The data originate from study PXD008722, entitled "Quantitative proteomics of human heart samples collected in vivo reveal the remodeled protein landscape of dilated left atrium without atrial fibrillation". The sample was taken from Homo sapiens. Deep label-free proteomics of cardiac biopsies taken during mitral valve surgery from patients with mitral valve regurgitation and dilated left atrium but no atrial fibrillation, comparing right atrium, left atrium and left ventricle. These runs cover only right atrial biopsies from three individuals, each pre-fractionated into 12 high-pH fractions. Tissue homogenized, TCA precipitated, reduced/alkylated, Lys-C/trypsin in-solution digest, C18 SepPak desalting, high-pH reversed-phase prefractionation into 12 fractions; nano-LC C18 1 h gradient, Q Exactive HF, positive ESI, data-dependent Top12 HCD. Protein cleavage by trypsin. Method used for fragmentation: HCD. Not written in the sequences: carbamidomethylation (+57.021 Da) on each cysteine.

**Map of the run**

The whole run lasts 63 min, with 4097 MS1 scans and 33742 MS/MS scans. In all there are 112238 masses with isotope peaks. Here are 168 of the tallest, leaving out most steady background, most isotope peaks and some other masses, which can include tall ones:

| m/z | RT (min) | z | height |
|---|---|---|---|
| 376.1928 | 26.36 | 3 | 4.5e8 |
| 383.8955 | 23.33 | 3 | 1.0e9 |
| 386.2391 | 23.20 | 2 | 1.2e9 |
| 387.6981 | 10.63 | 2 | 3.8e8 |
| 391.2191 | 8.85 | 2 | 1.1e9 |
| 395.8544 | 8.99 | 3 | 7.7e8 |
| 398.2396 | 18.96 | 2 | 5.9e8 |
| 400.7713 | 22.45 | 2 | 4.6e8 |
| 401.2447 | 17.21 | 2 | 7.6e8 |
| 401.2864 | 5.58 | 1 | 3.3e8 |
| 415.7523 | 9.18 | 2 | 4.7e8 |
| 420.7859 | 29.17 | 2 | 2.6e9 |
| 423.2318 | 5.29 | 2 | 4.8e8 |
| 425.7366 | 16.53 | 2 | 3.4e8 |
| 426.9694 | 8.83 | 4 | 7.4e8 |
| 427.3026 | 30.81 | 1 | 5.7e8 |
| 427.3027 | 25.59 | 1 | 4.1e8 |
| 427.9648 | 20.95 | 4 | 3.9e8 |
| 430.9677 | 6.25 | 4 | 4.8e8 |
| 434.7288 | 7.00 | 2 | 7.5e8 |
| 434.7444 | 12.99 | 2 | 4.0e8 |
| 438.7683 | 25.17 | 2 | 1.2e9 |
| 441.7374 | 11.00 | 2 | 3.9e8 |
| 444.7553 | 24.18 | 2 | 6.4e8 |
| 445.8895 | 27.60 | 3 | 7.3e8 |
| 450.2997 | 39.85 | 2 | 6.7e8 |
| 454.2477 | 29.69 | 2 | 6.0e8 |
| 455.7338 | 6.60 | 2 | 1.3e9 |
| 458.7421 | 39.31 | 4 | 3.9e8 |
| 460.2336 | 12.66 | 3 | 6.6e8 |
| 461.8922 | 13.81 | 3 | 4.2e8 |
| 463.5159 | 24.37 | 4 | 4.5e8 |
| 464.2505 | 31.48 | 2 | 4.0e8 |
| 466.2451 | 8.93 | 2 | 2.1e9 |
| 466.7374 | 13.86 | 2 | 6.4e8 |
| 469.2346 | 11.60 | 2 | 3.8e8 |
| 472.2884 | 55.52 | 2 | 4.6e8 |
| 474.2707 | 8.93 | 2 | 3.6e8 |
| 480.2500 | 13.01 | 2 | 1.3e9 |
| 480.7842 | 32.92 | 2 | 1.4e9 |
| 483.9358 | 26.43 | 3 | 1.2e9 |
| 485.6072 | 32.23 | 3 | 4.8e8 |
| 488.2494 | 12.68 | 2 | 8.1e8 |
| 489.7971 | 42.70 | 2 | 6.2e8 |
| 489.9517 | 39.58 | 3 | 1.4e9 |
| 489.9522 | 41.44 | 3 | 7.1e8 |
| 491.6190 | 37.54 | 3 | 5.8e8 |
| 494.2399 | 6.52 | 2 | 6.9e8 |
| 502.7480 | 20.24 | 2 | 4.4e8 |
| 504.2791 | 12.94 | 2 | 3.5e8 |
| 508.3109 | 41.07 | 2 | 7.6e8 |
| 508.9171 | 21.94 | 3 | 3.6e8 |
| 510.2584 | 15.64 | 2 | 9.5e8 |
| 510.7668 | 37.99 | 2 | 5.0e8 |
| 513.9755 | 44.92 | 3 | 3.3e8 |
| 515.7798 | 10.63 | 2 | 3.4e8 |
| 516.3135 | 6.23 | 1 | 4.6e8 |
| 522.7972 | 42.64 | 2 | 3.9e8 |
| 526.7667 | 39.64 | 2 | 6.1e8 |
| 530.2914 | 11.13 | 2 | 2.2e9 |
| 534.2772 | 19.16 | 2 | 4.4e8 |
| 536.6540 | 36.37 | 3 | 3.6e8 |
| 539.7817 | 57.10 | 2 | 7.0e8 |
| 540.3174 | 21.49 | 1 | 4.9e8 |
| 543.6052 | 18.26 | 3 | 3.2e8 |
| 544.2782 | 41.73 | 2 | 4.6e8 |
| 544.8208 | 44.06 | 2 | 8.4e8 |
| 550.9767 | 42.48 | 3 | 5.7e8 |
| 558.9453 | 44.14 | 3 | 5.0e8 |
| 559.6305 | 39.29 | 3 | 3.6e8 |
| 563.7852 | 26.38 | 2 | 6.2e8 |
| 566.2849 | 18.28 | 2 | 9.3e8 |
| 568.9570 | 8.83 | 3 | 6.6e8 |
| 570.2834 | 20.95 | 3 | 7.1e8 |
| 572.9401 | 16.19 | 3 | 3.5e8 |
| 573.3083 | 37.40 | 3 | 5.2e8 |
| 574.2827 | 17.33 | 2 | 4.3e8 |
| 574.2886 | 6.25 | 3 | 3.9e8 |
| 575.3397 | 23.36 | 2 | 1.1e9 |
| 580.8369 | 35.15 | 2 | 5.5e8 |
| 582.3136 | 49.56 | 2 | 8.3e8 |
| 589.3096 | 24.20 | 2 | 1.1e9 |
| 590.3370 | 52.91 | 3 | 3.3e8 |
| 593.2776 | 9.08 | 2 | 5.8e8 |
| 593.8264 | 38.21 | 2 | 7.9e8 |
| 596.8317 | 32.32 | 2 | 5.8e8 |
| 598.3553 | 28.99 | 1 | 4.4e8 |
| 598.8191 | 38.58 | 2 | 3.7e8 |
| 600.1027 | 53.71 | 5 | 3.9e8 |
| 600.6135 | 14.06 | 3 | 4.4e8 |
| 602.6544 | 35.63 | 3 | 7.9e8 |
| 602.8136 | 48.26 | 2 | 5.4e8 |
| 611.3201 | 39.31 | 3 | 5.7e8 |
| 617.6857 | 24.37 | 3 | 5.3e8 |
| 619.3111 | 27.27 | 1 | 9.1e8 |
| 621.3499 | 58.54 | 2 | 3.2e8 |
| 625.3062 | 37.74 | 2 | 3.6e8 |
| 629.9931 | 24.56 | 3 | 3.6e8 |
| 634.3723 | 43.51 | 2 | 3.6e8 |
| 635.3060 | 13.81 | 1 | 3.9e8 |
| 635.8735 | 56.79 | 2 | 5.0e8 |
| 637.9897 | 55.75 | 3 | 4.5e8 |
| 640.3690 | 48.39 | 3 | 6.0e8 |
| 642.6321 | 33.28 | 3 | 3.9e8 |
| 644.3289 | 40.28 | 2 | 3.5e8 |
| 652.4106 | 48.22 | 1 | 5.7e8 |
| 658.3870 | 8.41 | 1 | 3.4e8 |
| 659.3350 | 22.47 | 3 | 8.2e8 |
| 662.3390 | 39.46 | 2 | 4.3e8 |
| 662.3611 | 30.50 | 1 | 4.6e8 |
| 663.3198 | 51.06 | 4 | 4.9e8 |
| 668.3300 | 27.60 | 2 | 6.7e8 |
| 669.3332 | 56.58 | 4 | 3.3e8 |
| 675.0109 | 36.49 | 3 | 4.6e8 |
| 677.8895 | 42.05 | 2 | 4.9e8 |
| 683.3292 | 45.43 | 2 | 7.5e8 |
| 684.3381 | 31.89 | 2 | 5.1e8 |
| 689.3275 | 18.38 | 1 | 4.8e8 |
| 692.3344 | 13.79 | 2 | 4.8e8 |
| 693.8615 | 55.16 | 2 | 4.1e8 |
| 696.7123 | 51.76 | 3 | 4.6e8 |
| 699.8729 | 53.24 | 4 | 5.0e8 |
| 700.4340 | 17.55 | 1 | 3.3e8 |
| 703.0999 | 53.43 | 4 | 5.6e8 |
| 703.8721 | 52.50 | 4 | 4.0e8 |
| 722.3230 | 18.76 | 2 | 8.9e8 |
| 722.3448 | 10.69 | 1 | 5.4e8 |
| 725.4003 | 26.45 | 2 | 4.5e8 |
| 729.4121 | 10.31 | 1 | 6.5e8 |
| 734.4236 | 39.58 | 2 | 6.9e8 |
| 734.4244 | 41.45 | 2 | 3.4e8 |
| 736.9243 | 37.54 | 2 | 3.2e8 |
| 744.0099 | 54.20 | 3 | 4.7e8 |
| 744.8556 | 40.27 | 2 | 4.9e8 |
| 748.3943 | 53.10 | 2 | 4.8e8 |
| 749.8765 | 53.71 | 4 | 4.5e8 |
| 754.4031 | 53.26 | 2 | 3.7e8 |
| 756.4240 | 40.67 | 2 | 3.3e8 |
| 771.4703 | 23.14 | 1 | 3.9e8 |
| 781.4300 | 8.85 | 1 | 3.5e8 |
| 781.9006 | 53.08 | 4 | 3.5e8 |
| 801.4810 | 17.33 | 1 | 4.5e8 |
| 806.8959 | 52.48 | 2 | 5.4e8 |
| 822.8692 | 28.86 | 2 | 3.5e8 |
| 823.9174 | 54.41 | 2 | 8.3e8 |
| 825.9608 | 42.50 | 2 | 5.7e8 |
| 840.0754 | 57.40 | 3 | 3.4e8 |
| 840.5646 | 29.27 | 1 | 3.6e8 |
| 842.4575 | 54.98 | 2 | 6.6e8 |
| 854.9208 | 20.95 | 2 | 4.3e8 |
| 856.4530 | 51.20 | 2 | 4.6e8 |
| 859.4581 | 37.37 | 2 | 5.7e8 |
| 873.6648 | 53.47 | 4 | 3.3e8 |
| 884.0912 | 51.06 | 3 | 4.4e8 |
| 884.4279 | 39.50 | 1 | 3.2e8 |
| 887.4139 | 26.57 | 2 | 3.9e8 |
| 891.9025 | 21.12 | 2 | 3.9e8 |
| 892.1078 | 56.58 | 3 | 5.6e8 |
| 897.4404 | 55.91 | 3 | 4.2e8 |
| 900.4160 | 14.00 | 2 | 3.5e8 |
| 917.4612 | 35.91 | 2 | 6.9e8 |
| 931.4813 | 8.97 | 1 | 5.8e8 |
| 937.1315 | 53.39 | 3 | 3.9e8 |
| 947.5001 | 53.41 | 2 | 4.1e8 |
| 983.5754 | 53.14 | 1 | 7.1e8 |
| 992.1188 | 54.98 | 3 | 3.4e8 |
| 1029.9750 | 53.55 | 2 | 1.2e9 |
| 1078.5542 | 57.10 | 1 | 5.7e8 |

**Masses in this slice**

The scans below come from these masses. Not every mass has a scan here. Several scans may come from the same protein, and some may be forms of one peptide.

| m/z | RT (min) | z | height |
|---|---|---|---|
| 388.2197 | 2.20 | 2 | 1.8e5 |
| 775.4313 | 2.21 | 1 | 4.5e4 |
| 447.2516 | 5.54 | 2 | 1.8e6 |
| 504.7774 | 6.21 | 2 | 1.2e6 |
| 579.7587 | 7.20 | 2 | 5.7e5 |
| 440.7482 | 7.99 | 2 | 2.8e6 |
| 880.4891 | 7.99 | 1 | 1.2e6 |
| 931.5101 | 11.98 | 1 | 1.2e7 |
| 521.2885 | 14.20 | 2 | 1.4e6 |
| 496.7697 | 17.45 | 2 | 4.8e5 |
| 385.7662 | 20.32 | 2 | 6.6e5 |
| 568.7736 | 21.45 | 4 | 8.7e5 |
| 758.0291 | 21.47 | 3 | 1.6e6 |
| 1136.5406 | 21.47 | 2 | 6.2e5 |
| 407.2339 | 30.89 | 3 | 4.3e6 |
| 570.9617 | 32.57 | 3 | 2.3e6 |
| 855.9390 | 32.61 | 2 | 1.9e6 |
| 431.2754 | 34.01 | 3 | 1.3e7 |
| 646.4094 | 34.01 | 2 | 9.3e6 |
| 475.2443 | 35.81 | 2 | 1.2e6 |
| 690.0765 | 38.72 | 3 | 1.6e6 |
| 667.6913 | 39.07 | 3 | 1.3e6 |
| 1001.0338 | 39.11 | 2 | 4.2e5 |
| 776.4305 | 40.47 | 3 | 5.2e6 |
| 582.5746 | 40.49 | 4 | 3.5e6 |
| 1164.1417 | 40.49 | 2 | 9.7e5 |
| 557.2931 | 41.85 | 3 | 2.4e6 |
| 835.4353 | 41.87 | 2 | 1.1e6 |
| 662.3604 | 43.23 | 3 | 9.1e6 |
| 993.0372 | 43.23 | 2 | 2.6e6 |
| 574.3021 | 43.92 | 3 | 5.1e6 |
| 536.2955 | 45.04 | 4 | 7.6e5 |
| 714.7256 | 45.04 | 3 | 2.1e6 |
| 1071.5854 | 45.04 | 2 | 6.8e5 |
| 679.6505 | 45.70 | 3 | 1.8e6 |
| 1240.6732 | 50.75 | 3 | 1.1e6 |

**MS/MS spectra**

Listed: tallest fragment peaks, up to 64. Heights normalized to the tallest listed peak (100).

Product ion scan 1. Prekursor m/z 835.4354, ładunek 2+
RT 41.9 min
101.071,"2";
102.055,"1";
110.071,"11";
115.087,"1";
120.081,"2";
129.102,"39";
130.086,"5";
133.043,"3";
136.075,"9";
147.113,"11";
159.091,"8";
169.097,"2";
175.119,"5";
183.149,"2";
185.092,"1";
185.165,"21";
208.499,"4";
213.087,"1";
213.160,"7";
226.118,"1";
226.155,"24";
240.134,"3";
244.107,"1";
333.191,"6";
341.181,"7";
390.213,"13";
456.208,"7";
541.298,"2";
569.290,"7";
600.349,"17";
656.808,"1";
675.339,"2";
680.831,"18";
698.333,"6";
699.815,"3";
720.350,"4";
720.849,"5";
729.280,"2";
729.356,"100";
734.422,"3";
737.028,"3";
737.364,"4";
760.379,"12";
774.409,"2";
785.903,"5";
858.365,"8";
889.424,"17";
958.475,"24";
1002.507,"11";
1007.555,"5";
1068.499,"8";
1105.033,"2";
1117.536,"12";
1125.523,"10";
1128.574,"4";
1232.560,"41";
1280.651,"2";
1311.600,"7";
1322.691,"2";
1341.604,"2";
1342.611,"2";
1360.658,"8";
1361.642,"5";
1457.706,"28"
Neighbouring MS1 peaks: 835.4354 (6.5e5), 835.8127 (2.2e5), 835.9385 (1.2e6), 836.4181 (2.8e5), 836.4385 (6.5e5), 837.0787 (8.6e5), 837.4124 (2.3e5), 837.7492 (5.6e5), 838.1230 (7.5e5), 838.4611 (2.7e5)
Fragment matches:
102.06,imm(E)
129.10,y1-H2O+
130.09,y1-NH3+
133.04,imm(C(cam))
147.11,y1+
159.09,imm(W)
185.17,a2+
213.16,b2+
226.16,PK internal
244.11,GW internal
333.19,y2+
341.18,PKD internal
390.21,y3+
456.21,PKDD internal
569.29,PKDDI internal
600.35,y5+
680.83,y11++
698.33,PKDDIE internal
720.35,y12-H2O++
720.85,y12-NH3++
729.36,y12++
760.38,y6+
785.90,y13++
889.42,y7+
1002.51,y8+
1117.54,y9+
1232.56,y10+
1280.65,b11+
1360.66,y11+
1457.71,y12+
Top candidate: VLPKDDIECPLGWK [secure]
Protein: Dysferlin (DYSF, O75923)

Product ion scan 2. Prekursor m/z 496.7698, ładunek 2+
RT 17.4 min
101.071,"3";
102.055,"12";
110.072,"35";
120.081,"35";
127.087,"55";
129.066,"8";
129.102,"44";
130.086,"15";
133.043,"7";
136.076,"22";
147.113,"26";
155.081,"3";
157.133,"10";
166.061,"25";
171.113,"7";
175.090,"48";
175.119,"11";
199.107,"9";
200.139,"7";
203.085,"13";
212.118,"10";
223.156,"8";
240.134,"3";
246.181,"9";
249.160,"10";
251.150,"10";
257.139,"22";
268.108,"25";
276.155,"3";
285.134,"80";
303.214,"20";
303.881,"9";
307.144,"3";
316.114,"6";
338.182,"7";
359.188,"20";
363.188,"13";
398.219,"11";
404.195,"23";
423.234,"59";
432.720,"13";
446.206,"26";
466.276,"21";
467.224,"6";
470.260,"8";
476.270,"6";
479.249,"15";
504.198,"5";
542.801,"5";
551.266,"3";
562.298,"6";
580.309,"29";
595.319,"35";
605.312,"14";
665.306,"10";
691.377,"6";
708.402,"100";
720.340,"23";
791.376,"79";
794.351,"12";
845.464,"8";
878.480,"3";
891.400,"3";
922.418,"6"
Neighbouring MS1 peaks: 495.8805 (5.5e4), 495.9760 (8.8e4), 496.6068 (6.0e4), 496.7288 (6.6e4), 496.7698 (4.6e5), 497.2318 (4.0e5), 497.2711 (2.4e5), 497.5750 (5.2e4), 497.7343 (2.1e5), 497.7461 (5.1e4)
Fragment matches:
102.06,imm(E)
110.07,imm(H)
120.08,imm(F)
129.10,y1-H2O+
130.09,y1-NH3+
136.08,imm(Y)
147.11,y1+
223.16,HL-CO internal
251.15,HL internal
257.14,a2+
285.13,b2+
303.21,y2+
398.22,b3+
423.23,y6++
466.28,y3+
562.30,LEYR internal
595.32,y4+
691.38,y5-NH3+
708.40,y5+
845.46,y6+
Top candidate: FHLEYRK [secure]
Protein: Dysferlin (DYSF, O75923)

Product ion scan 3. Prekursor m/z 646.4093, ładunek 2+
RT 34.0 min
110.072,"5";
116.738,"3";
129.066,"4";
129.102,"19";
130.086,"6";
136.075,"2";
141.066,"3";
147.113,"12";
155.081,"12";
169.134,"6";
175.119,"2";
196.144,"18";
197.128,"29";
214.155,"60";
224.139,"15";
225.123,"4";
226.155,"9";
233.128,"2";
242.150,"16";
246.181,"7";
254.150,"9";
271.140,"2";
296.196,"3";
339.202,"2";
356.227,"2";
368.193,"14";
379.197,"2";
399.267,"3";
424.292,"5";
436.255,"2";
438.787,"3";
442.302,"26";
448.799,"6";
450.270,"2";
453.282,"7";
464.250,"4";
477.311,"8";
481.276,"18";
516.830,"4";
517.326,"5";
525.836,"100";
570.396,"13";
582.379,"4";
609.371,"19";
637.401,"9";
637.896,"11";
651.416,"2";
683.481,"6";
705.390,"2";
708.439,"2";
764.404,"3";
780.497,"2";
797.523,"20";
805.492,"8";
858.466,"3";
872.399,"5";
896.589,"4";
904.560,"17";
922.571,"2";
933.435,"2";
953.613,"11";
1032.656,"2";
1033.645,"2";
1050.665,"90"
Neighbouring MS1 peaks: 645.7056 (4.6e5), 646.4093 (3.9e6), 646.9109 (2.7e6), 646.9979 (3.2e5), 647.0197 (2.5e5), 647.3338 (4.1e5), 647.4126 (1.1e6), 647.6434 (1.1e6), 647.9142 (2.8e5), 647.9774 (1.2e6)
Fragment matches:
129.10,y1-H2O+
130.09,y1-NH3+
147.11,y1+
155.08,PG internal
169.13,PV-CO internal
197.13,PV internal
214.16,a2+
224.14,b2-H2O+
225.12,b2-NH3+
226.16,KP internal
242.15,b2+
246.18,y2+
254.15,PGV internal
271.14,GVN internal
296.20,PVV internal
339.20,b3+
356.23,NIK internal
368.19,PGVN internal
379.20,b4-NH3+
399.27,y7++
424.29,y4-H2O+
442.30,y4+
448.80,y8++
453.28,NIKP internal
477.31,y9++
481.28,PGVNI internal
517.33,y10-NH3++
525.84,y10++
570.40,y5+
582.38,y11++
609.37,PGVNIK internal
637.40,precursor-H2O++
637.90,precursor-NH3++
683.48,y6+
705.39,b7-NH3+
780.50,y7-NH3+
797.52,y7+
896.59,y8+
953.61,y9+
1033.65,y10-NH3+
1050.67,y10+
Top candidate: QLPGVNIKPVVK [secure]
Protein: Dysferlin (DYSF, O75923)

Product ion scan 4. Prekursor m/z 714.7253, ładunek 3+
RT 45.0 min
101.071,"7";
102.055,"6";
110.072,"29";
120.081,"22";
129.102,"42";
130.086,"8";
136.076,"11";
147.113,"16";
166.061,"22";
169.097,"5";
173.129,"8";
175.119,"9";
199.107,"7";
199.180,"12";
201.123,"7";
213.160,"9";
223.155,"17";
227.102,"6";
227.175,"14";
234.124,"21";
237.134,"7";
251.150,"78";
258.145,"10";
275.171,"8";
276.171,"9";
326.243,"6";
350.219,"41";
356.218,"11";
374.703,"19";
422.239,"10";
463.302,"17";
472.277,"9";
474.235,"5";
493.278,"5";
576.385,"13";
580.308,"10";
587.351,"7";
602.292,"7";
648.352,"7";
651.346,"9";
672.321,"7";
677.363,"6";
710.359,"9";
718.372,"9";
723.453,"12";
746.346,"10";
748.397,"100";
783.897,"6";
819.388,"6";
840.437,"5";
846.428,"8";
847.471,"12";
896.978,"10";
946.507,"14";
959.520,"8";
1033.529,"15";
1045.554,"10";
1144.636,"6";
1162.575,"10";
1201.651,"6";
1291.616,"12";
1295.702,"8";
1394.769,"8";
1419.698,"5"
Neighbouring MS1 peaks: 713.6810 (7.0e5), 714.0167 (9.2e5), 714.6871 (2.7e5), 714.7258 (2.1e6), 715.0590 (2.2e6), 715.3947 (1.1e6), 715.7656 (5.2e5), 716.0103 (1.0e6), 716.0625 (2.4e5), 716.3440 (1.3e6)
Fragment matches:
101.07,imm(Q)
102.06,imm(E)
110.07,imm(H)
120.08,imm(F)
129.10,y1-H2O+
130.09,y1-NH3+
147.11,y1+
169.10,PA internal
199.18,LL-CO internal
213.16,VL internal
223.16,a2+
227.18,LL internal
237.13,HV internal
251.15,b2+
258.15,y2-NH3+
275.17,y2+
276.17,FK internal
326.24,VLL internal
350.22,b3+
374.70,y7++
422.24,y3+
463.30,b4+
474.24,PASAF internal
493.28,y4+
576.39,b5+
580.31,y5+
602.29,PASAFQ internal
648.35,b11++
651.35,y6+
710.36,y13++
723.45,b6+
748.40,y7+
783.90,y14++
840.44,y15++
847.47,y8+
896.98,y16++
946.51,y17++
1033.53,y10+
1162.58,y11+
1291.62,y12+
1295.70,b11+
1394.77,b12+
1419.70,y13+
Top candidate: LHVLLFKEEGEVPASAFQK [secure]
Protein: Caveolae-associated protein 3 (CAVIN3, Q969G5)

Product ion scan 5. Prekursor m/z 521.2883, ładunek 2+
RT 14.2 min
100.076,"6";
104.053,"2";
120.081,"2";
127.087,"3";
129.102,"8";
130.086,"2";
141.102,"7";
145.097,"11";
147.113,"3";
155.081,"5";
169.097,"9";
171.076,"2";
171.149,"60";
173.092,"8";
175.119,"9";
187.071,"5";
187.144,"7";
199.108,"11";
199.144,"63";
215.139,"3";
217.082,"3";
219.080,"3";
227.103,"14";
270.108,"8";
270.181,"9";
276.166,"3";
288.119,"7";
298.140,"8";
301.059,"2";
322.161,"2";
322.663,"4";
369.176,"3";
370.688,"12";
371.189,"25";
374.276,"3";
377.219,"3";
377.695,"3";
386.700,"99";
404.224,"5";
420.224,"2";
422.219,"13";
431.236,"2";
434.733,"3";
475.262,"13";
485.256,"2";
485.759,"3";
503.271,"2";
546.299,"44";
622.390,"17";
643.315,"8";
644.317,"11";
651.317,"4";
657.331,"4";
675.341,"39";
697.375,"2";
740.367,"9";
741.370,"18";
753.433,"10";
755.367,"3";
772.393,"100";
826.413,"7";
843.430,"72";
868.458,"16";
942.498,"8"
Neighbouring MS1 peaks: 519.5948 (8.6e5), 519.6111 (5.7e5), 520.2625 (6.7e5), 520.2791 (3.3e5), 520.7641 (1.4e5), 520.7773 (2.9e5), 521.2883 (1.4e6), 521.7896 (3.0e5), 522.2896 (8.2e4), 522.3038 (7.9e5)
Fragment matches:
141.10,AP-CO internal
169.10,AP internal
171.15,a2+
175.12,y1+
199.11,PE-CO internal
199.14,b2+
227.10,PE internal
270.18,b3+
276.17,y2+
298.14,APE internal
369.18,APEA internal
377.70,y7-H2O++
386.70,y7++
404.22,y3+
422.22,y8++
475.26,y4+
546.30,y5+
657.33,y6-H2O+
675.34,y6+
755.37,y7-NH3+
772.39,y7+
843.43,y8+
942.50,y9+
Top candidate: VVAPEAAQTR [secure]
Protein: Obscurin-like protein 1 (OBSL1, O75147)

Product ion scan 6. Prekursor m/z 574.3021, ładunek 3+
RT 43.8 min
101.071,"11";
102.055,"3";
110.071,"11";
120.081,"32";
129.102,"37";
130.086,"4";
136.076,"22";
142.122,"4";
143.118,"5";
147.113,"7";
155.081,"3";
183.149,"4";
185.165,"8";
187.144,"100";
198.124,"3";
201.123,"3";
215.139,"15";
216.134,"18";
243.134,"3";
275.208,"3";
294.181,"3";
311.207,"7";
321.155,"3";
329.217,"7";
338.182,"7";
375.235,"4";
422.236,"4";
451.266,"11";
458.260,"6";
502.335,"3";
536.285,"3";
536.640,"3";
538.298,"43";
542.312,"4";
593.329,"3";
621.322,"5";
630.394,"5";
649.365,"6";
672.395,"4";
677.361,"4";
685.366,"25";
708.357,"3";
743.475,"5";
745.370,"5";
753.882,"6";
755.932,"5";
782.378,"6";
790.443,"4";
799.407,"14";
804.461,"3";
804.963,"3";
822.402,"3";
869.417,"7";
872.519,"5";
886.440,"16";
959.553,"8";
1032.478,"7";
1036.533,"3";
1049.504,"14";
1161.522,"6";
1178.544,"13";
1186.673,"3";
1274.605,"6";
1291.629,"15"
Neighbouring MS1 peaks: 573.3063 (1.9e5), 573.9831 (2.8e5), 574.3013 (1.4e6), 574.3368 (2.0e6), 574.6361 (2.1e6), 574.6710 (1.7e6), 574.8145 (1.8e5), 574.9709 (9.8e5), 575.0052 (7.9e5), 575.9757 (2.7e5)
Fragment matches:
102.06,imm(E)
120.08,imm(F)
136.08,imm(Y)
187.14,a2+
198.12,SK-H2O internal
201.12,IS internal
215.14,b2+
216.13,SK internal
243.13,LE internal
311.21,ISK-H2O internal
321.16,y2-NH3+
329.22,ISK internal
338.18,y2+
451.27,y3+
458.26,SKLE internal
538.30,y4+
672.40,b6+
685.37,y5+
745.37,y12-NH3++
753.88,y12++
782.38,y6-NH3+
799.41,y6+
869.42,y7-NH3+
886.44,y7+
1032.48,y8-NH3+
1036.53,b9+
1049.50,y8+
1161.52,y9-NH3+
1178.54,y9+
1274.61,y10-NH3+
1291.63,y10+
Top candidate: TISKLEYSNFSIRY [secure]
Protein: Acylphosphatase-2 (ACYP2, P14621)

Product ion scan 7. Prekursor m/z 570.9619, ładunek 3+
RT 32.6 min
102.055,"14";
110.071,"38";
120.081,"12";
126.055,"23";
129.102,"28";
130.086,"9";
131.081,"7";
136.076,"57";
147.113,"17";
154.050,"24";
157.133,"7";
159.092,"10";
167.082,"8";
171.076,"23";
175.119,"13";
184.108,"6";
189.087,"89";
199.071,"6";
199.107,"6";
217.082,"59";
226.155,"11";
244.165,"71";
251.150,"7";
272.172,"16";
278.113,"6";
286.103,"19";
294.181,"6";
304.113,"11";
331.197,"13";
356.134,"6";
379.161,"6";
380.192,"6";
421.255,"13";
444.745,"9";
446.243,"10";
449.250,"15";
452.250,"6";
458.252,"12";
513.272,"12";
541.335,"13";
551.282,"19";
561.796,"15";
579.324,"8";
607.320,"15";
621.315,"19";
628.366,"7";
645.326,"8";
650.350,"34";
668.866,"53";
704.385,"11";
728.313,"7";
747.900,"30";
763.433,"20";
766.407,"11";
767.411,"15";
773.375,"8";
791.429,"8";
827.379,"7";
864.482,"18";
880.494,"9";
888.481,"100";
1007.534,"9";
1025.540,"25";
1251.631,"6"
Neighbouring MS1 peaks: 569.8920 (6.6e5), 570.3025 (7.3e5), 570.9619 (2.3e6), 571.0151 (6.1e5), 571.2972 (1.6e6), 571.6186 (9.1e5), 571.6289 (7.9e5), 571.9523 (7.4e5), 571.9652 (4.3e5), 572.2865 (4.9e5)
Fragment matches:
102.06,imm(E)
110.07,imm(H)
129.10,y1-H2O+
130.09,y1-NH3+
136.08,imm(Y)
147.11,y1+
189.09,a2+
199.07,b2-H2O+
199.11,PT internal
217.08,b2+
226.16,y2-H2O+
244.17,y2+
251.15,LH internal
286.10,b3-H2O+
304.11,b3+
331.20,y3+
444.75,y8++
449.25,PTLH internal
513.27,y9++
541.34,y5+
628.37,y6+
645.33,PYSPLS internal
668.87,y12++
704.39,y13++
747.90,y14++
791.43,y7+
888.48,y8+
1007.53,y9-H2O+
1025.54,y9+
Top candidate: SESAPTLHPYSPLSPK [secure]
Protein: RelA-associated inhibitor (PPP1R13L, Q8WUF5)

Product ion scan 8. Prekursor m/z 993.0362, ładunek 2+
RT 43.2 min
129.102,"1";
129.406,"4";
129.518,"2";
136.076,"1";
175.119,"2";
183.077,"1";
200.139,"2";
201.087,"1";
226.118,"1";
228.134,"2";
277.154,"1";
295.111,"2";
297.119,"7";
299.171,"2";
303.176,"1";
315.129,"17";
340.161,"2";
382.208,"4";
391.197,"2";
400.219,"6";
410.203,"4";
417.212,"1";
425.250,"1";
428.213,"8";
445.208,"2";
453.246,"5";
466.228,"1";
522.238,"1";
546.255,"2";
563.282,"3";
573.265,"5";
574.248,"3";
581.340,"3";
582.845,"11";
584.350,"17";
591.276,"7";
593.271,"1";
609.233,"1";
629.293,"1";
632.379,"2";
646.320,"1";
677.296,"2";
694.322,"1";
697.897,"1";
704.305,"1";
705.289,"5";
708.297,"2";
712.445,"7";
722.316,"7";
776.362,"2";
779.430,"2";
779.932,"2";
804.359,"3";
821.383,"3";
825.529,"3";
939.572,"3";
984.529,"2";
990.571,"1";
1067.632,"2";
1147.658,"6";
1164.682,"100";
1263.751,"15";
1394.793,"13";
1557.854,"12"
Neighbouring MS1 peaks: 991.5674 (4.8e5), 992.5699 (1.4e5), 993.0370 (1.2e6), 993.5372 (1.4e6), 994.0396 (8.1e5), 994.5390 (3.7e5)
Fragment matches:
136.08,imm(Y)
175.12,y1+
183.08,b2-H2O+
200.14,NI-CO internal
201.09,b2+
226.12,PQ internal
228.13,NI internal
277.15,IY internal
295.11,YM internal
297.12,b3-H2O+
299.17,ANI internal
303.18,y2+
315.13,b3+
340.16,PQN internal
391.20,NIY internal
400.22,a4+
410.20,b4-H2O+
428.21,b4+
453.25,PQNI internal
522.24,NIYM internal
563.28,a5+
573.27,b5-H2O+
574.25,b5-NH3+
581.34,PQNIK internal
582.85,y10++
584.35,y5+
591.28,b5+
632.38,y11++
694.32,a6+
697.90,y12++
704.31,b6-H2O+
705.29,b6-NH3+
712.45,y6+
722.32,b6+
779.43,y13++
779.93,y13++ 13C
804.36,b7-NH3+
821.38,b7+
825.53,y7+
939.57,y8+
984.53,precursor-NH3++
1067.63,y9+
1147.66,y10-NH3+
1164.68,y10+
1263.75,y11+
1394.79,y12+
1557.85,y13+
Top candidate: EANIYMVPQNIKPALQR [secure]
Protein: Dysferlin (DYSF, O75923)

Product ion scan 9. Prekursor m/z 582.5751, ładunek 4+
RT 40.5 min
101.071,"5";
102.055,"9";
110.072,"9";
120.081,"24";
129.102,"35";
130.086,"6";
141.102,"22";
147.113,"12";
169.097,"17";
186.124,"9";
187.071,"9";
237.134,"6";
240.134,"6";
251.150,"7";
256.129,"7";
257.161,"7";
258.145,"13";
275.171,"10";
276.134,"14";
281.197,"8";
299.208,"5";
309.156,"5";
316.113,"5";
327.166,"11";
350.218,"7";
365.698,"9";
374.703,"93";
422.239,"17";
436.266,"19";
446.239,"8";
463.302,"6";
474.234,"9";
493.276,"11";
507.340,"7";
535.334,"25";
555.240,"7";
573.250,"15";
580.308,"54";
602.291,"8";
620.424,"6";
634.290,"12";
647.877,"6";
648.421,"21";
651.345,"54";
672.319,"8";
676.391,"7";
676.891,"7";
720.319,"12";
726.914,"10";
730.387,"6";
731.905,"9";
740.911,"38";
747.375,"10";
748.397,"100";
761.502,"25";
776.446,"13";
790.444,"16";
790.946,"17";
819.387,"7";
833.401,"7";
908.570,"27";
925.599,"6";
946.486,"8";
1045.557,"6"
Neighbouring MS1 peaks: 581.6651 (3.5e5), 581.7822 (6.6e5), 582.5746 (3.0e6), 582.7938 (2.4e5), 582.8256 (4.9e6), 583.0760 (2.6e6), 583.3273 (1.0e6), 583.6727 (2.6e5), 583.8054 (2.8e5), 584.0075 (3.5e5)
Relative to scan 4, this peptide measures about 185.12 Da heavier. Recurring here: scan 4's y1+, y2+, y3+, y4+, y5+, y6+, y7+ and y7++. Moved by the same mass: that scan's b2+ to 436.27 (b4+ here), b3+ to 535.33 (b5+ here), b4+ to 648.42 (b6+ here), b5+ to 761.50 (b7+ here), b6+ to 908.57 (b8+ here).
Fragment matches:
101.07,imm(Q)
102.06,imm(E)
110.07,imm(H)
120.08,imm(F)
129.10,y1-H2O+
130.09,y1-NH3+
141.10,b3-H2O++
147.11,y1+
169.10,b2-NH3+
186.12,b2+
187.07,EG internal
237.13,HV internal
251.15,LH internal
256.13,PAS internal
257.16,y2-H2O+
258.15,y2-NH3+
275.17,y2+
276.13,FQ internal
281.20,b3-H2O+
299.21,b3+
316.11,EEG internal
327.17,PASA internal
350.22,LHV internal
365.70,y7-H2O++
374.70,y7++
422.24,y3+
436.27,b4+
463.30,LHVL internal
474.23,PASAF internal
493.28,y4+
507.34,a5+
535.33,b5+
580.31,y5+
602.29,PASAFQ internal
620.42,a6+
647.88,b11++
648.42,b6+
651.35,y6+
676.39,b12++
676.89,b12++ 13C
730.39,y7-H2O+
731.91,b13-H2O++
740.91,b13++
748.40,y7+
761.50,b7+
790.44,b14++
790.95,b14++ 13C
908.57,b8+
Top candidate: GKLHVLLFKEEGEVPASAFQK [secure]
Protein: Caveolae-associated protein 3 (CAVIN3, Q969G5)

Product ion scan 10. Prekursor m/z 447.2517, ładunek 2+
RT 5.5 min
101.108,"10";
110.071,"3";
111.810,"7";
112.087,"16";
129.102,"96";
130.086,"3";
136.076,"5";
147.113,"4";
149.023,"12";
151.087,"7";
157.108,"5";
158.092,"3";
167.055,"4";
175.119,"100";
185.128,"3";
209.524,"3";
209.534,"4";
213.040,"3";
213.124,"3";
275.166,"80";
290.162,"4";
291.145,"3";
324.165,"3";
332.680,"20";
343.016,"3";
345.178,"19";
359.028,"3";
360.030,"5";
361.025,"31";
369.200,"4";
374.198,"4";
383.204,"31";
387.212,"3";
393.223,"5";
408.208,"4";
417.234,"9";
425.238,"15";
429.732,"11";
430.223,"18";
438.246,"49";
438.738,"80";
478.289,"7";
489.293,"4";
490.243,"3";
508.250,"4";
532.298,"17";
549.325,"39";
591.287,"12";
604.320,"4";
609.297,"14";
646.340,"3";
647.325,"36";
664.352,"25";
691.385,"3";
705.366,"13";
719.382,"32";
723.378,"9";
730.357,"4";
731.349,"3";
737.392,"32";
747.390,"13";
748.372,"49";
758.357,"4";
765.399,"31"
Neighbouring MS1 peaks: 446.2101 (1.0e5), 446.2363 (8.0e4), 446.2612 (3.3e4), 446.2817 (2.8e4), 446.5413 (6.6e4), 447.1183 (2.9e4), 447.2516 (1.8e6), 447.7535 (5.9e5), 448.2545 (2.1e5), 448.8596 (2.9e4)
Fragment matches:
101.11,a1+
112.09,imm(R-NH3)
157.11,y1-H2O+
158.09,y1-NH3+
175.12,y1+
213.12,b2-NH3+
275.17,y4++
324.17,y5-NH3++
332.68,y5++
345.18,b3+
374.20,y6-H2O++
383.20,y6++
438.25,precursor-H2O++
438.74,precursor-NH3++
478.29,y3+
490.24,DAFR internal
532.30,y4-NH3+
549.33,y4+
646.34,y5-H2O+
647.33,y5-NH3+
664.35,y5+
691.39,a6+
719.38,b6+
747.39,y6-H2O+
748.37,y6-NH3+
765.40,y6+
Top candidate: KTDAFRR [secure]
Protein: Dysferlin (DYSF, O75923)

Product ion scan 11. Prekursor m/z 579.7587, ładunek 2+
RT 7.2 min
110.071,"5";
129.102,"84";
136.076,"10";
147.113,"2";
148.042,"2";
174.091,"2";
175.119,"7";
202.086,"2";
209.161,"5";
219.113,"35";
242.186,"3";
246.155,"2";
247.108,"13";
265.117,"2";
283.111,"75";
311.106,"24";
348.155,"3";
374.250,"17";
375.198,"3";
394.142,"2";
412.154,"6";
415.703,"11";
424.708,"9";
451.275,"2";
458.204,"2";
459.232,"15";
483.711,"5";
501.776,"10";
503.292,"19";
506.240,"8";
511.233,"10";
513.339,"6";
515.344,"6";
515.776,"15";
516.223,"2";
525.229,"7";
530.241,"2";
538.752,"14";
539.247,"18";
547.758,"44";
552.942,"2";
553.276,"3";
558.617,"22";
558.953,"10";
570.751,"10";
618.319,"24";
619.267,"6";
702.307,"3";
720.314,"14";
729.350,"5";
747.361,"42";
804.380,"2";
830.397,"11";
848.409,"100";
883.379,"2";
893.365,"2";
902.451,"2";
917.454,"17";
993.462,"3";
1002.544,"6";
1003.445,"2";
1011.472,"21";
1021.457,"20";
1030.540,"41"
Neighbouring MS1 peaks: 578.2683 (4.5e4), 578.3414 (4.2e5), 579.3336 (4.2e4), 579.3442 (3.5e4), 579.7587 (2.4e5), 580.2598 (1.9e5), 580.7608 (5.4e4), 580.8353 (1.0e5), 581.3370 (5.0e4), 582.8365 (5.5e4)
Fragment matches:
129.10,y1-H2O+
136.08,imm(Y)
147.11,y1+
247.11,b2-CH4SO+
265.12,YT internal
283.11,a2+
311.11,b2+
348.16,b3-CH4SO+
374.25,y3+
394.14,b3-H2O+
412.15,b3+
415.70,y7-H2O++
424.71,y7++
503.29,y4+
506.24,y8++
547.76,precursor-CH4SO++
570.75,precursor-H2O++
618.32,y5+
729.35,y6-H2O+
747.36,y6+
830.40,y7-H2O+
848.41,y7+
993.46,y8-H2O+
1011.47,y8+
Top candidate: M[Oxidation]YTEDEARK [secure]
Protein: Acylphosphatase-2 (ACYP2, P14621)

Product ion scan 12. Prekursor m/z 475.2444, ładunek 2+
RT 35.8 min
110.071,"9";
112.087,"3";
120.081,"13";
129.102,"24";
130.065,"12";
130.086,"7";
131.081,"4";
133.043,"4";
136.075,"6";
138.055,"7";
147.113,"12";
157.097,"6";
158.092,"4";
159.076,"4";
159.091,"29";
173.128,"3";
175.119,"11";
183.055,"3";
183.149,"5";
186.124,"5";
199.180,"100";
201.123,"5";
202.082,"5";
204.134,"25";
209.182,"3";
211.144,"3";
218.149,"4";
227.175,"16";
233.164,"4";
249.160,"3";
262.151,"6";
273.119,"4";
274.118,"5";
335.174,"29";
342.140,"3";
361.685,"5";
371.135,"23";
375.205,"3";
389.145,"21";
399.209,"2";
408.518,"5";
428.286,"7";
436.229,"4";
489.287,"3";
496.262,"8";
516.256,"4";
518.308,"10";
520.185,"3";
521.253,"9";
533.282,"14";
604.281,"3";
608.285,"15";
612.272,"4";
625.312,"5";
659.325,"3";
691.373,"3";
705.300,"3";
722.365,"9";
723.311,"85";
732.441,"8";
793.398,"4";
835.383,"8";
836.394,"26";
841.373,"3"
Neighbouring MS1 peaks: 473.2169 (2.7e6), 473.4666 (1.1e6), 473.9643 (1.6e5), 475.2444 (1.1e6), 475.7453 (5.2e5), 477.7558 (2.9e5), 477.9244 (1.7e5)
Fragment matches:
129.10,y1-H2O+
130.09,y1-NH3+
147.11,y1+
159.09,imm(W)
186.12,y2-H2O+
199.18,a2+
204.13,y2+
227.18,b2+
274.12,SW internal
335.17,y3+
371.14,DSW-H2O internal
389.15,DSW internal
520.19,DSWM internal
521.25,y4+
608.29,y5+
705.30,y6-H2O+
723.31,y6+
836.39,y7+
Top candidate: LIDSWMGK [secure]
Protein: ATP-dependent DNA helicase Q1 (RECQL, P46063)

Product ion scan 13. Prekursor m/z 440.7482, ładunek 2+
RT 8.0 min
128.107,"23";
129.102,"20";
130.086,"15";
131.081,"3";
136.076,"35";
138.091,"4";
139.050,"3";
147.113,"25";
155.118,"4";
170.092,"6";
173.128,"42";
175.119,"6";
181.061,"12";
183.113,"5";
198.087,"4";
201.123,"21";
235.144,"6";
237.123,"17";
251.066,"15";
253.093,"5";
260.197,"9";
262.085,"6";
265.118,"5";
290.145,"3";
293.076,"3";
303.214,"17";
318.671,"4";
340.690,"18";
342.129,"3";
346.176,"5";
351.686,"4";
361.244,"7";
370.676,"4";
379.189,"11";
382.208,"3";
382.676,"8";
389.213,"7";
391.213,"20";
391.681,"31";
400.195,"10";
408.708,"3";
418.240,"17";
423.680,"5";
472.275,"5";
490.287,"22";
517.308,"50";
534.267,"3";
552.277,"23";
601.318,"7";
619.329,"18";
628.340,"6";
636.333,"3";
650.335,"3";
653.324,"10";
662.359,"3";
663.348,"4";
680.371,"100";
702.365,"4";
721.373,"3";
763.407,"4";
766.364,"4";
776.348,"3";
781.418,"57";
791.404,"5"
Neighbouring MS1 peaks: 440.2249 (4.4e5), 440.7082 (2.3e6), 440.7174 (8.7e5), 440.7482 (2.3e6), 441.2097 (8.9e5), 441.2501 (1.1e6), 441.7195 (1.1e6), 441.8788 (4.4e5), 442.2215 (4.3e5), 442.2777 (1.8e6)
Fragment matches:
129.10,y1-H2O+
130.09,y1-NH3+
136.08,imm(Y)
147.11,y1+
173.13,a2+
183.11,b2-H2O+
201.12,b2+
237.12,TY-CO internal
265.12,TY internal
303.21,y2+
340.69,y5++
346.18,b3-H2O+
382.21,y6-H2O++
391.21,y6++
418.24,y3+
517.31,y4+
534.27,YVDR internal
662.36,y5-H2O+
663.35,y5-NH3+
680.37,y5+
763.41,y6-H2O+
781.42,y6+
Top candidate: VTYVDRK [secure]
Protein: Synemin (SYNM, O15061)

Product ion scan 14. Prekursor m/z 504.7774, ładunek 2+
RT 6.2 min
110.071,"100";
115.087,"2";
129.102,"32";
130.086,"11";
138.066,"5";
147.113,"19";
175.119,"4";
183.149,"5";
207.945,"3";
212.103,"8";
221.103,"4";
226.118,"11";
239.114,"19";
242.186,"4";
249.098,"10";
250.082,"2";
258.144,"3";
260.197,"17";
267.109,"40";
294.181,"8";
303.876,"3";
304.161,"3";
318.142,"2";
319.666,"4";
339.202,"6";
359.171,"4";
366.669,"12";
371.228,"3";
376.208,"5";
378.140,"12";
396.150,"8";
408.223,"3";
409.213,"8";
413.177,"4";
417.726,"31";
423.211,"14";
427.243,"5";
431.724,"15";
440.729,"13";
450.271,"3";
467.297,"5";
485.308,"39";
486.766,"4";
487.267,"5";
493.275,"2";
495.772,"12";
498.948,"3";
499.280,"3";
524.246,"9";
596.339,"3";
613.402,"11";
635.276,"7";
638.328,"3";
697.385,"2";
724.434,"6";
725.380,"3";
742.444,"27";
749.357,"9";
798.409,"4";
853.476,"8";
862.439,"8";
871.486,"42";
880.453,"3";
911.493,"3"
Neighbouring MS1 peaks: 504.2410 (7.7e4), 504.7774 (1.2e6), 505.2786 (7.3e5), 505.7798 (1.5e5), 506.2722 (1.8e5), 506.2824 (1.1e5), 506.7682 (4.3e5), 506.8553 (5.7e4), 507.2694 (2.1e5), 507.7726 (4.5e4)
Fragment matches:
110.07,imm(H)
129.10,y1-H2O+
130.09,y1-NH3+
147.11,y1+
226.12,PQ internal
239.11,a2+
242.19,y2-H2O+
249.10,b2-H2O+
258.14,EK internal
260.20,y2+
267.11,b2+
339.20,PQL internal
366.67,b6-NH3++
371.23,y3-NH3+
378.14,b3-H2O+
396.15,b3+
423.21,b7-NH3++
427.24,y7-H2O++
431.72,b7++
467.30,y4-H2O+
485.31,y4+
495.77,precursor-H2O++
524.25,b4+
613.40,y5+
724.43,y6-H2O+
742.44,y6+
749.36,b6+
853.48,y7-H2O+
862.44,b7+
871.49,y7+
Top candidate: HEEKPQLK [secure]
Protein: Rab GTPase-activating protein 1-like (RABGAP1L, Q5R372)

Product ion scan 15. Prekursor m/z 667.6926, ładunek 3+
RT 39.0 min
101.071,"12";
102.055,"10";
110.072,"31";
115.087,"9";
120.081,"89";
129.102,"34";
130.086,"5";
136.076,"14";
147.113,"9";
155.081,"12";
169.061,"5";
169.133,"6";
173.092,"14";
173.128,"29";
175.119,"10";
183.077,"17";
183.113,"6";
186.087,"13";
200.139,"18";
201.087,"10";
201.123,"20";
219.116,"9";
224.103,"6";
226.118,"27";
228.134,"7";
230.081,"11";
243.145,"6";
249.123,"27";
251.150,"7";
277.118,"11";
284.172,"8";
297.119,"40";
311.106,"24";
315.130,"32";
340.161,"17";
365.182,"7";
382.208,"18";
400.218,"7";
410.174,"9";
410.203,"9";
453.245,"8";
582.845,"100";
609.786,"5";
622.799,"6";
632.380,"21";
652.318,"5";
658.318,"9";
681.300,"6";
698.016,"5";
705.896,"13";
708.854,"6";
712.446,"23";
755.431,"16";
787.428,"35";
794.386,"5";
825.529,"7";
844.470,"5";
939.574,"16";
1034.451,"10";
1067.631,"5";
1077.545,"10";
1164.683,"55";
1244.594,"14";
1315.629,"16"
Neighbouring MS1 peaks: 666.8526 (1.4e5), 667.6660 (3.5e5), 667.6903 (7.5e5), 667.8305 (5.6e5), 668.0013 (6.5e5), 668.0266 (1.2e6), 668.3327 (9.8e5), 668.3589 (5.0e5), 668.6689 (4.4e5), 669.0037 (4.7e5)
Relative to scan 8, the neutral mass is about 16.00 Da heavier. Recurring here: that scan's y1+, y6+, y7+, y8+, y9+, y10+, y10++ and y11++. Shifted by that mass, divided by the ion's charge: scan 8's y12++ to 705.90, y13++ to 787.43.
Fragment matches:
101.07,imm(Q)
102.06,a1+
136.08,imm(Y)
173.09,a2+
175.12,y1+
183.08,b2-H2O+
186.09,AN internal
200.14,NI-CO internal
201.09,b2+
226.12,PQ internal
228.13,NI internal
297.12,b3-H2O+
311.11,YM[Oxidation] internal
315.13,b3+
340.16,PQN internal
410.17,YM[Oxidation]V internal
410.20,b4-H2O+
453.25,PQNI internal
582.85,y10++
632.38,y11++
705.90,y12++
712.45,y6+
755.43,y13-CH4SO++
787.43,y13++
825.53,y7+
939.57,y8+
1067.63,y9+
1164.68,y10+
Top candidate: EANIYM[Oxidation]VPQNIKPALQR [secure]
Protein: Dysferlin (DYSF, O75923)

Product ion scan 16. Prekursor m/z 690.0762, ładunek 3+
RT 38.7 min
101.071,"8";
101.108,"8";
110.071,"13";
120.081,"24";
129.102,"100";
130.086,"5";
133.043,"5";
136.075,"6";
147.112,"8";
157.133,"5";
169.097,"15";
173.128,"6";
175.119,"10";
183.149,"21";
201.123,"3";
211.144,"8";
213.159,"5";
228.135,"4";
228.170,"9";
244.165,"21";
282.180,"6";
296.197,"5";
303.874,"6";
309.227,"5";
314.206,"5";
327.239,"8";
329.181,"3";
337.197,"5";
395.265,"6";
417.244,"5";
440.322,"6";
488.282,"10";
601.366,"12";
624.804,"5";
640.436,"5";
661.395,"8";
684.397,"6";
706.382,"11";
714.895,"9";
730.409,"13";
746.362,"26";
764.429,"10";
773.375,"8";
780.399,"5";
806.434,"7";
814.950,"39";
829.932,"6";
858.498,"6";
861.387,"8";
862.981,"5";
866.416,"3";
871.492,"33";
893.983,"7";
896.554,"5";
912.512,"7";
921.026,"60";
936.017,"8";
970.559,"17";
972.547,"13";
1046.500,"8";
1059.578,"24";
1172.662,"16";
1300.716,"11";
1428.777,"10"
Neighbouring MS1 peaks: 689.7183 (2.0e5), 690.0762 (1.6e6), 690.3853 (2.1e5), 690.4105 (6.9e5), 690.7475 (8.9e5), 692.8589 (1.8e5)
Fragment matches:
101.07,imm(Q)
101.11,a1+
173.13,TV-CO internal
175.12,y1+
201.12,TV internal
211.14,b2-NH3+
213.16,VI internal
228.14,VQ internal
228.17,b2+
296.20,VIT-H2O internal
309.23,b3-H2O+
314.21,VIT internal
327.24,b3+
329.18,TVQ internal
417.24,y3+
440.32,b4+
488.28,y4+
601.37,y5+
640.44,b6+
661.40,b12-NH3++
684.40,precursor-NH3+++
706.38,y12-NH3++
714.90,y12++
730.41,y6+
764.43,y13++
806.43,y14-NH3++
814.95,y14++
858.50,y7+
862.98,y15-NH3++
871.49,y15++
896.55,b8+
912.51,y16-NH3++
921.03,y16++
970.56,y17++
972.55,y8+
1059.58,y9+
1172.66,y10+
1300.72,y11+
1428.78,y12+
Top candidate: KVVITVQQLSNKELAIER [secure]
Protein: Rab GTPase-activating protein 1-like (RABGAP1L, Q5R372)

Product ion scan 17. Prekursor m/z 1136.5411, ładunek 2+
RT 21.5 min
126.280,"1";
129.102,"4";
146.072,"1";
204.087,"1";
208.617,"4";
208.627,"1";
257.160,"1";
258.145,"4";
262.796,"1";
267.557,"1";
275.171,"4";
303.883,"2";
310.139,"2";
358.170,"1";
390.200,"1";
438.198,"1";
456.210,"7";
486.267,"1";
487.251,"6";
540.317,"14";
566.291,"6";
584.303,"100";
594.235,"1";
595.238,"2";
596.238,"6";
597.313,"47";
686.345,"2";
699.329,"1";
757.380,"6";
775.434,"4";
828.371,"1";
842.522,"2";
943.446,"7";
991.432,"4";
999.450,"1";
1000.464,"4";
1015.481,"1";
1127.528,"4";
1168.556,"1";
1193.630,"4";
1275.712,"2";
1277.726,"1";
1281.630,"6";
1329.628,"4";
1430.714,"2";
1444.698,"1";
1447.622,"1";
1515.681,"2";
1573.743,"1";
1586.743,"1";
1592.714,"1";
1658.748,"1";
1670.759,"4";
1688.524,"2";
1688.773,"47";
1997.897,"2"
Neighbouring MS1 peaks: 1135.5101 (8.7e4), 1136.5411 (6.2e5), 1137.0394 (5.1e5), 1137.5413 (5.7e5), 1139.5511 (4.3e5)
Fragment matches:
129.10,y1-H2O+
257.16,y2-H2O+
258.15,y2-NH3+
275.17,y2+
310.14,DPP internal
358.17,b3+
390.20,y3+
438.20,PPDQ internal
486.27,b4+
487.25,y4+
566.29,y5-H2O+
584.30,y5+
686.35,b6+
699.33,y6+
757.38,b7+
828.37,y7+
943.45,b9+
991.43,y8+
999.45,b19++
1000.46,b10+
1015.48,y19++
1127.53,precursor-H2O++
1168.56,b12+
1281.63,b13+
1329.63,y12+
1444.70,b14+
1515.68,y14+
1573.74,b15+
1586.74,y15+
1670.76,b16-H2O+
1688.77,b16+
1997.90,b19+
Top candidate: KNDKEAAGEGPALYEDPPDQK [secure]
Protein: DNA repair nuclease/redox regulator APEX1 (APEX1, P27695)

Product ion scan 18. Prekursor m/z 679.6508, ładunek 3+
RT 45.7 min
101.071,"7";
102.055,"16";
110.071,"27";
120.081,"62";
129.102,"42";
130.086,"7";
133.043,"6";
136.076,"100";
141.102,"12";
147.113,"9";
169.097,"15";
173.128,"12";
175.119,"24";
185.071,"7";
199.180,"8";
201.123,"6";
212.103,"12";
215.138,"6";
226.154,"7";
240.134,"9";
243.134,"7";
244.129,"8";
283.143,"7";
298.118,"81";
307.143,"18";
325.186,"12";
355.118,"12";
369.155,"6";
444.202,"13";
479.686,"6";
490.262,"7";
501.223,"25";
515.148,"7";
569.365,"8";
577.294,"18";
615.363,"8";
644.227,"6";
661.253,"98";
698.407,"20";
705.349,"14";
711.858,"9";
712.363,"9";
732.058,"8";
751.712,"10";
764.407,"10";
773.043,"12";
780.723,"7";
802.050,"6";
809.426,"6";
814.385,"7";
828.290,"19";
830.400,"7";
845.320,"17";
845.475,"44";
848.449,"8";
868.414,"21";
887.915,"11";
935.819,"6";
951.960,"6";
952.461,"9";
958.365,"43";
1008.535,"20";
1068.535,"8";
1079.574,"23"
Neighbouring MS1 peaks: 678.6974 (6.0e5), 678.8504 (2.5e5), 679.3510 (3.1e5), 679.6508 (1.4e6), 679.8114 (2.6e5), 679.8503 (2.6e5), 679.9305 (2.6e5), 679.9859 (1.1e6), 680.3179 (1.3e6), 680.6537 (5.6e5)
Fragment matches: no ion series assigned
Top candidate: unknown

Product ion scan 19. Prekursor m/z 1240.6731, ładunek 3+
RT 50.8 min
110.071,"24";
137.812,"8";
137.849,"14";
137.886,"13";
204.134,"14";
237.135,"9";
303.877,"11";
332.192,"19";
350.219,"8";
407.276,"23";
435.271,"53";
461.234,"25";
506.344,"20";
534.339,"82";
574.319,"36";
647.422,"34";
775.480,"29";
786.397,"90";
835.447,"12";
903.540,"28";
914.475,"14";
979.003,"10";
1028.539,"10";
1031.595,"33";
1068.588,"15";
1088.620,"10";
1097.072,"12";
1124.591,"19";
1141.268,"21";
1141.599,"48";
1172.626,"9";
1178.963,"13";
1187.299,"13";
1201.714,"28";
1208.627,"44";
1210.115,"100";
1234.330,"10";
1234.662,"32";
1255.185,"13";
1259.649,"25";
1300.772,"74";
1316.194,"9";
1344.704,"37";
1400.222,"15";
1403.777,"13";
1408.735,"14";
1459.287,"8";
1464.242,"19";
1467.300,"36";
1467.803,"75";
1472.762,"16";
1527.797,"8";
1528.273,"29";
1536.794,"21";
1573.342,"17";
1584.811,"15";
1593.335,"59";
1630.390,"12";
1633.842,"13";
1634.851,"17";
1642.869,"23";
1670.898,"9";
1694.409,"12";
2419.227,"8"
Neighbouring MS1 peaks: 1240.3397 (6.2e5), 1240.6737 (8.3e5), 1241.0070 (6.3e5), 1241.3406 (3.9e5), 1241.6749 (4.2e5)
Fragment matches:
110.07,imm(H)
204.13,y2+
237.14,HV internal
332.19,y3+
350.22,LHV internal
407.28,a4+
435.27,b4+
461.23,y4+
506.34,a5+
534.34,b5+
574.32,y5+
647.42,b6+
775.48,b7+
786.40,y7+
903.54,b8+
979.00,y17++
1028.54,y18++
1031.60,b9+
1088.62,b10+
1097.07,y19++
1124.59,y10+
1141.27,y30+++
1141.60,y30+++ 13C
1178.96,y31+++
1201.71,b11+
1210.12,y21++
1234.33,precursor-H2O+++
1234.66,precursor-NH3+++
1259.65,y22++
1300.77,b12+
1316.19,y23++
1344.70,y24++
1400.22,y25-NH3++
1408.74,y25++
1464.24,y26-NH3++
1467.30,b26++
1467.80,b26++ 13C
1472.76,y26++
1527.80,y27-H2O++
1528.27,y27-NH3++
1536.79,y27++
1573.34,b28++
1584.81,y14+
1593.34,y28++
1642.87,y29++
1694.41,b30++
2419.23,y21+
Top candidate: LALHVLQQQGLVPEHVESRPLYSPLQPDIEQGK at M+1 [secure]
Protein: Dysferlin (DYSF, O75923)

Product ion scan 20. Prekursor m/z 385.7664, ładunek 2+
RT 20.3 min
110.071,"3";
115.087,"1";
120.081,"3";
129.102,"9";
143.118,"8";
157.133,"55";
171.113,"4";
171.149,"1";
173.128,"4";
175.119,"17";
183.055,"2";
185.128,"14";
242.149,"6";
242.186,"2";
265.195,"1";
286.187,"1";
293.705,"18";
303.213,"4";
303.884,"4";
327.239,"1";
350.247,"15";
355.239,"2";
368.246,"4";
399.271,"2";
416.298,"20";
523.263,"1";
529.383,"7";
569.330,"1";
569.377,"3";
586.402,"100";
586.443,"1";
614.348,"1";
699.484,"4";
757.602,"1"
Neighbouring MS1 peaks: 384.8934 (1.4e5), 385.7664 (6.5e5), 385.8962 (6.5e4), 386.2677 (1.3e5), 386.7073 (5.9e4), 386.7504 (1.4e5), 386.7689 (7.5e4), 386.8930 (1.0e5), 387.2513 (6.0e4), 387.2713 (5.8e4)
Fragment matches:
143.12,LG-CO internal
157.13,a2+
171.11,LG internal
175.12,y1+
185.13,b2+
242.15,b3+
242.19,LK internal
265.20,y4++
286.19,y2-NH3+
293.71,y5++
303.21,y2+
350.25,y6++
399.27,y3-NH3+
416.30,y3+
529.38,y4+
569.38,y5-NH3+
586.40,y5+
699.48,y6+
Top candidate: ALGILKR [secure]
Protein: ATP-dependent DNA helicase Q1 (RECQL, P46063)

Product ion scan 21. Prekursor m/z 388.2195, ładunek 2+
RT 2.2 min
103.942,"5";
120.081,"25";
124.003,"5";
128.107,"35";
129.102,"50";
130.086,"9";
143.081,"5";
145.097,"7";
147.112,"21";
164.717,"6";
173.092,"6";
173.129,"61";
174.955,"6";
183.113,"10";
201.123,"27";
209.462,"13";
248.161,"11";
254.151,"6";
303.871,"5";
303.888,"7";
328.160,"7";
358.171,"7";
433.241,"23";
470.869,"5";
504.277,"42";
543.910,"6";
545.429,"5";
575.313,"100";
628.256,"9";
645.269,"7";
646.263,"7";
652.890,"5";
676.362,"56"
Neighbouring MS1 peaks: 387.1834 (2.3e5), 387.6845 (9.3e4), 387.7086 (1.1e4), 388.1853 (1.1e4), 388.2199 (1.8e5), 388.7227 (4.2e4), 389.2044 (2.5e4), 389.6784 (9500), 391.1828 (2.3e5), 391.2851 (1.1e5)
Fragment matches:
129.10,y1-H2O+
130.09,y1-NH3+
143.08,AA internal
145.10,TA-CO internal
147.11,y1+
173.09,TA internal
173.13,a2+
183.11,b2-H2O+
201.12,b2+
248.16,y2+
254.15,b3-H2O+
328.16,AAGQ internal
358.17,AGQT internal
433.24,y4+
504.28,y5+
575.31,y6+
676.36,y7+
Top candidate: VTAAGQTK [secure]
Protein: Dysferlin (DYSF, O75923)

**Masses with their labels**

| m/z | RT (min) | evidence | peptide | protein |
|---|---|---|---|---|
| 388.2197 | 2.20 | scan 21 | VTAAGQTK | DYSF |
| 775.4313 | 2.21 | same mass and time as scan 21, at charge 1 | VTAAGQTK | DYSF |
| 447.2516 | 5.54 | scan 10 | KTDAFRR | DYSF |
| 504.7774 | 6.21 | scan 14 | HEEKPQLK | RABGAP1L |
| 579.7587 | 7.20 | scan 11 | M[Oxidation]YTEDEARK | ACYP2 |
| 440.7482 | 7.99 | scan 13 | VTYVDRK | SYNM |
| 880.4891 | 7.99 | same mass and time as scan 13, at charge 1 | VTYVDRK | SYNM |
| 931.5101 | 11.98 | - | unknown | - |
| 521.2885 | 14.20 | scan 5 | VVAPEAAQTR | OBSL1 |
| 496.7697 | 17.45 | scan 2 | FHLEYRK | DYSF |
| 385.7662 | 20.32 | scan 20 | ALGILKR | RECQL |
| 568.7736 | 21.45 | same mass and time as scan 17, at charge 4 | KNDKEAAGEGPALYEDPPDQK | APEX1 |
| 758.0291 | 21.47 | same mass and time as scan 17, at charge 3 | KNDKEAAGEGPALYEDPPDQK | APEX1 |
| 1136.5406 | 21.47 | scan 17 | KNDKEAAGEGPALYEDPPDQK | APEX1 |
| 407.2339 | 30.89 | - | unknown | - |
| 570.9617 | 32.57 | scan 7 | SESAPTLHPYSPLSPK | PPP1R13L |
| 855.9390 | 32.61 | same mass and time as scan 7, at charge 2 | SESAPTLHPYSPLSPK | PPP1R13L |
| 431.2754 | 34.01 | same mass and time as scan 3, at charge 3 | QLPGVNIKPVVK | DYSF |
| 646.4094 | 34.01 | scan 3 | QLPGVNIKPVVK | DYSF |
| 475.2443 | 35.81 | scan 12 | LIDSWMGK | RECQL |
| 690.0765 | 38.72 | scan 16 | KVVITVQQLSNKELAIER | RABGAP1L |
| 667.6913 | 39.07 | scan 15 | EANIYM[Oxidation]VPQNIKPALQR | DYSF |
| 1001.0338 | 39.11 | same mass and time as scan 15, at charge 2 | EANIYM[Oxidation]VPQNIKPALQR | DYSF |
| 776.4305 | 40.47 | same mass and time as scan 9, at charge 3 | GKLHVLLFKEEGEVPASAFQK | CAVIN3 |
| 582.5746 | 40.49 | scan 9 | GKLHVLLFKEEGEVPASAFQK | CAVIN3 |
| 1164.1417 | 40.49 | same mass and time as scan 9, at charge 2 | GKLHVLLFKEEGEVPASAFQK | CAVIN3 |
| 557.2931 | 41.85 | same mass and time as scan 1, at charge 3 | VLPKDDIECPLGWK | DYSF |
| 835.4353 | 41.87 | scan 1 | VLPKDDIECPLGWK | DYSF |
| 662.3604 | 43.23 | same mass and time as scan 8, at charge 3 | EANIYMVPQNIKPALQR | DYSF |
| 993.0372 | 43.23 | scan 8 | EANIYMVPQNIKPALQR | DYSF |
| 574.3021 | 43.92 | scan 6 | TISKLEYSNFSIRY | ACYP2 |
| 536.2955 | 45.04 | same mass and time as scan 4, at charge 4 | LHVLLFKEEGEVPASAFQK | CAVIN3 |
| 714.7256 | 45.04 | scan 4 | LHVLLFKEEGEVPASAFQK | CAVIN3 |
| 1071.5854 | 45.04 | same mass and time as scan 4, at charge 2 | LHVLLFKEEGEVPASAFQK | CAVIN3 |
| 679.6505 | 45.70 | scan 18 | unknown | - |
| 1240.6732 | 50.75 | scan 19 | LALHVLQQQGLVPEHVESRPLYSPLQPDIEQGK at M+1 | DYSF |

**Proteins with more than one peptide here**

- Scans 1, 2, 3, 8, 10, 15, 19 and 21: 7 peptides of Dysferlin (DYSF, O75923). These scans cover residues 231-250, 980-993, 1079-1091, 1315-1331 and 1750-1782 of its 2080 residues.
- Scans 4 and 9: 2 peptides of Caveolae-associated protein 3 (CAVIN3, Q969G5). These scans cover residues 120-140 of its 261 residues.
- Scans 6 and 11: 2 peptides of Acylphosphatase-2 (ACYP2, P14621). These scans cover residues 25-33 and 86-99 of its 99 residues.
- Scans 12 and 20: 2 peptides of ATP-dependent DNA helicase Q1 (RECQL, P46063). These scans cover residues 237-243 and 515-522 of its 649 residues.
- Scans 14 and 16: 2 peptides of Rab GTPase-activating protein 1-like (RABGAP1L, Q5R372). These scans cover residues 39-46 and 312-329 of its 815 residues.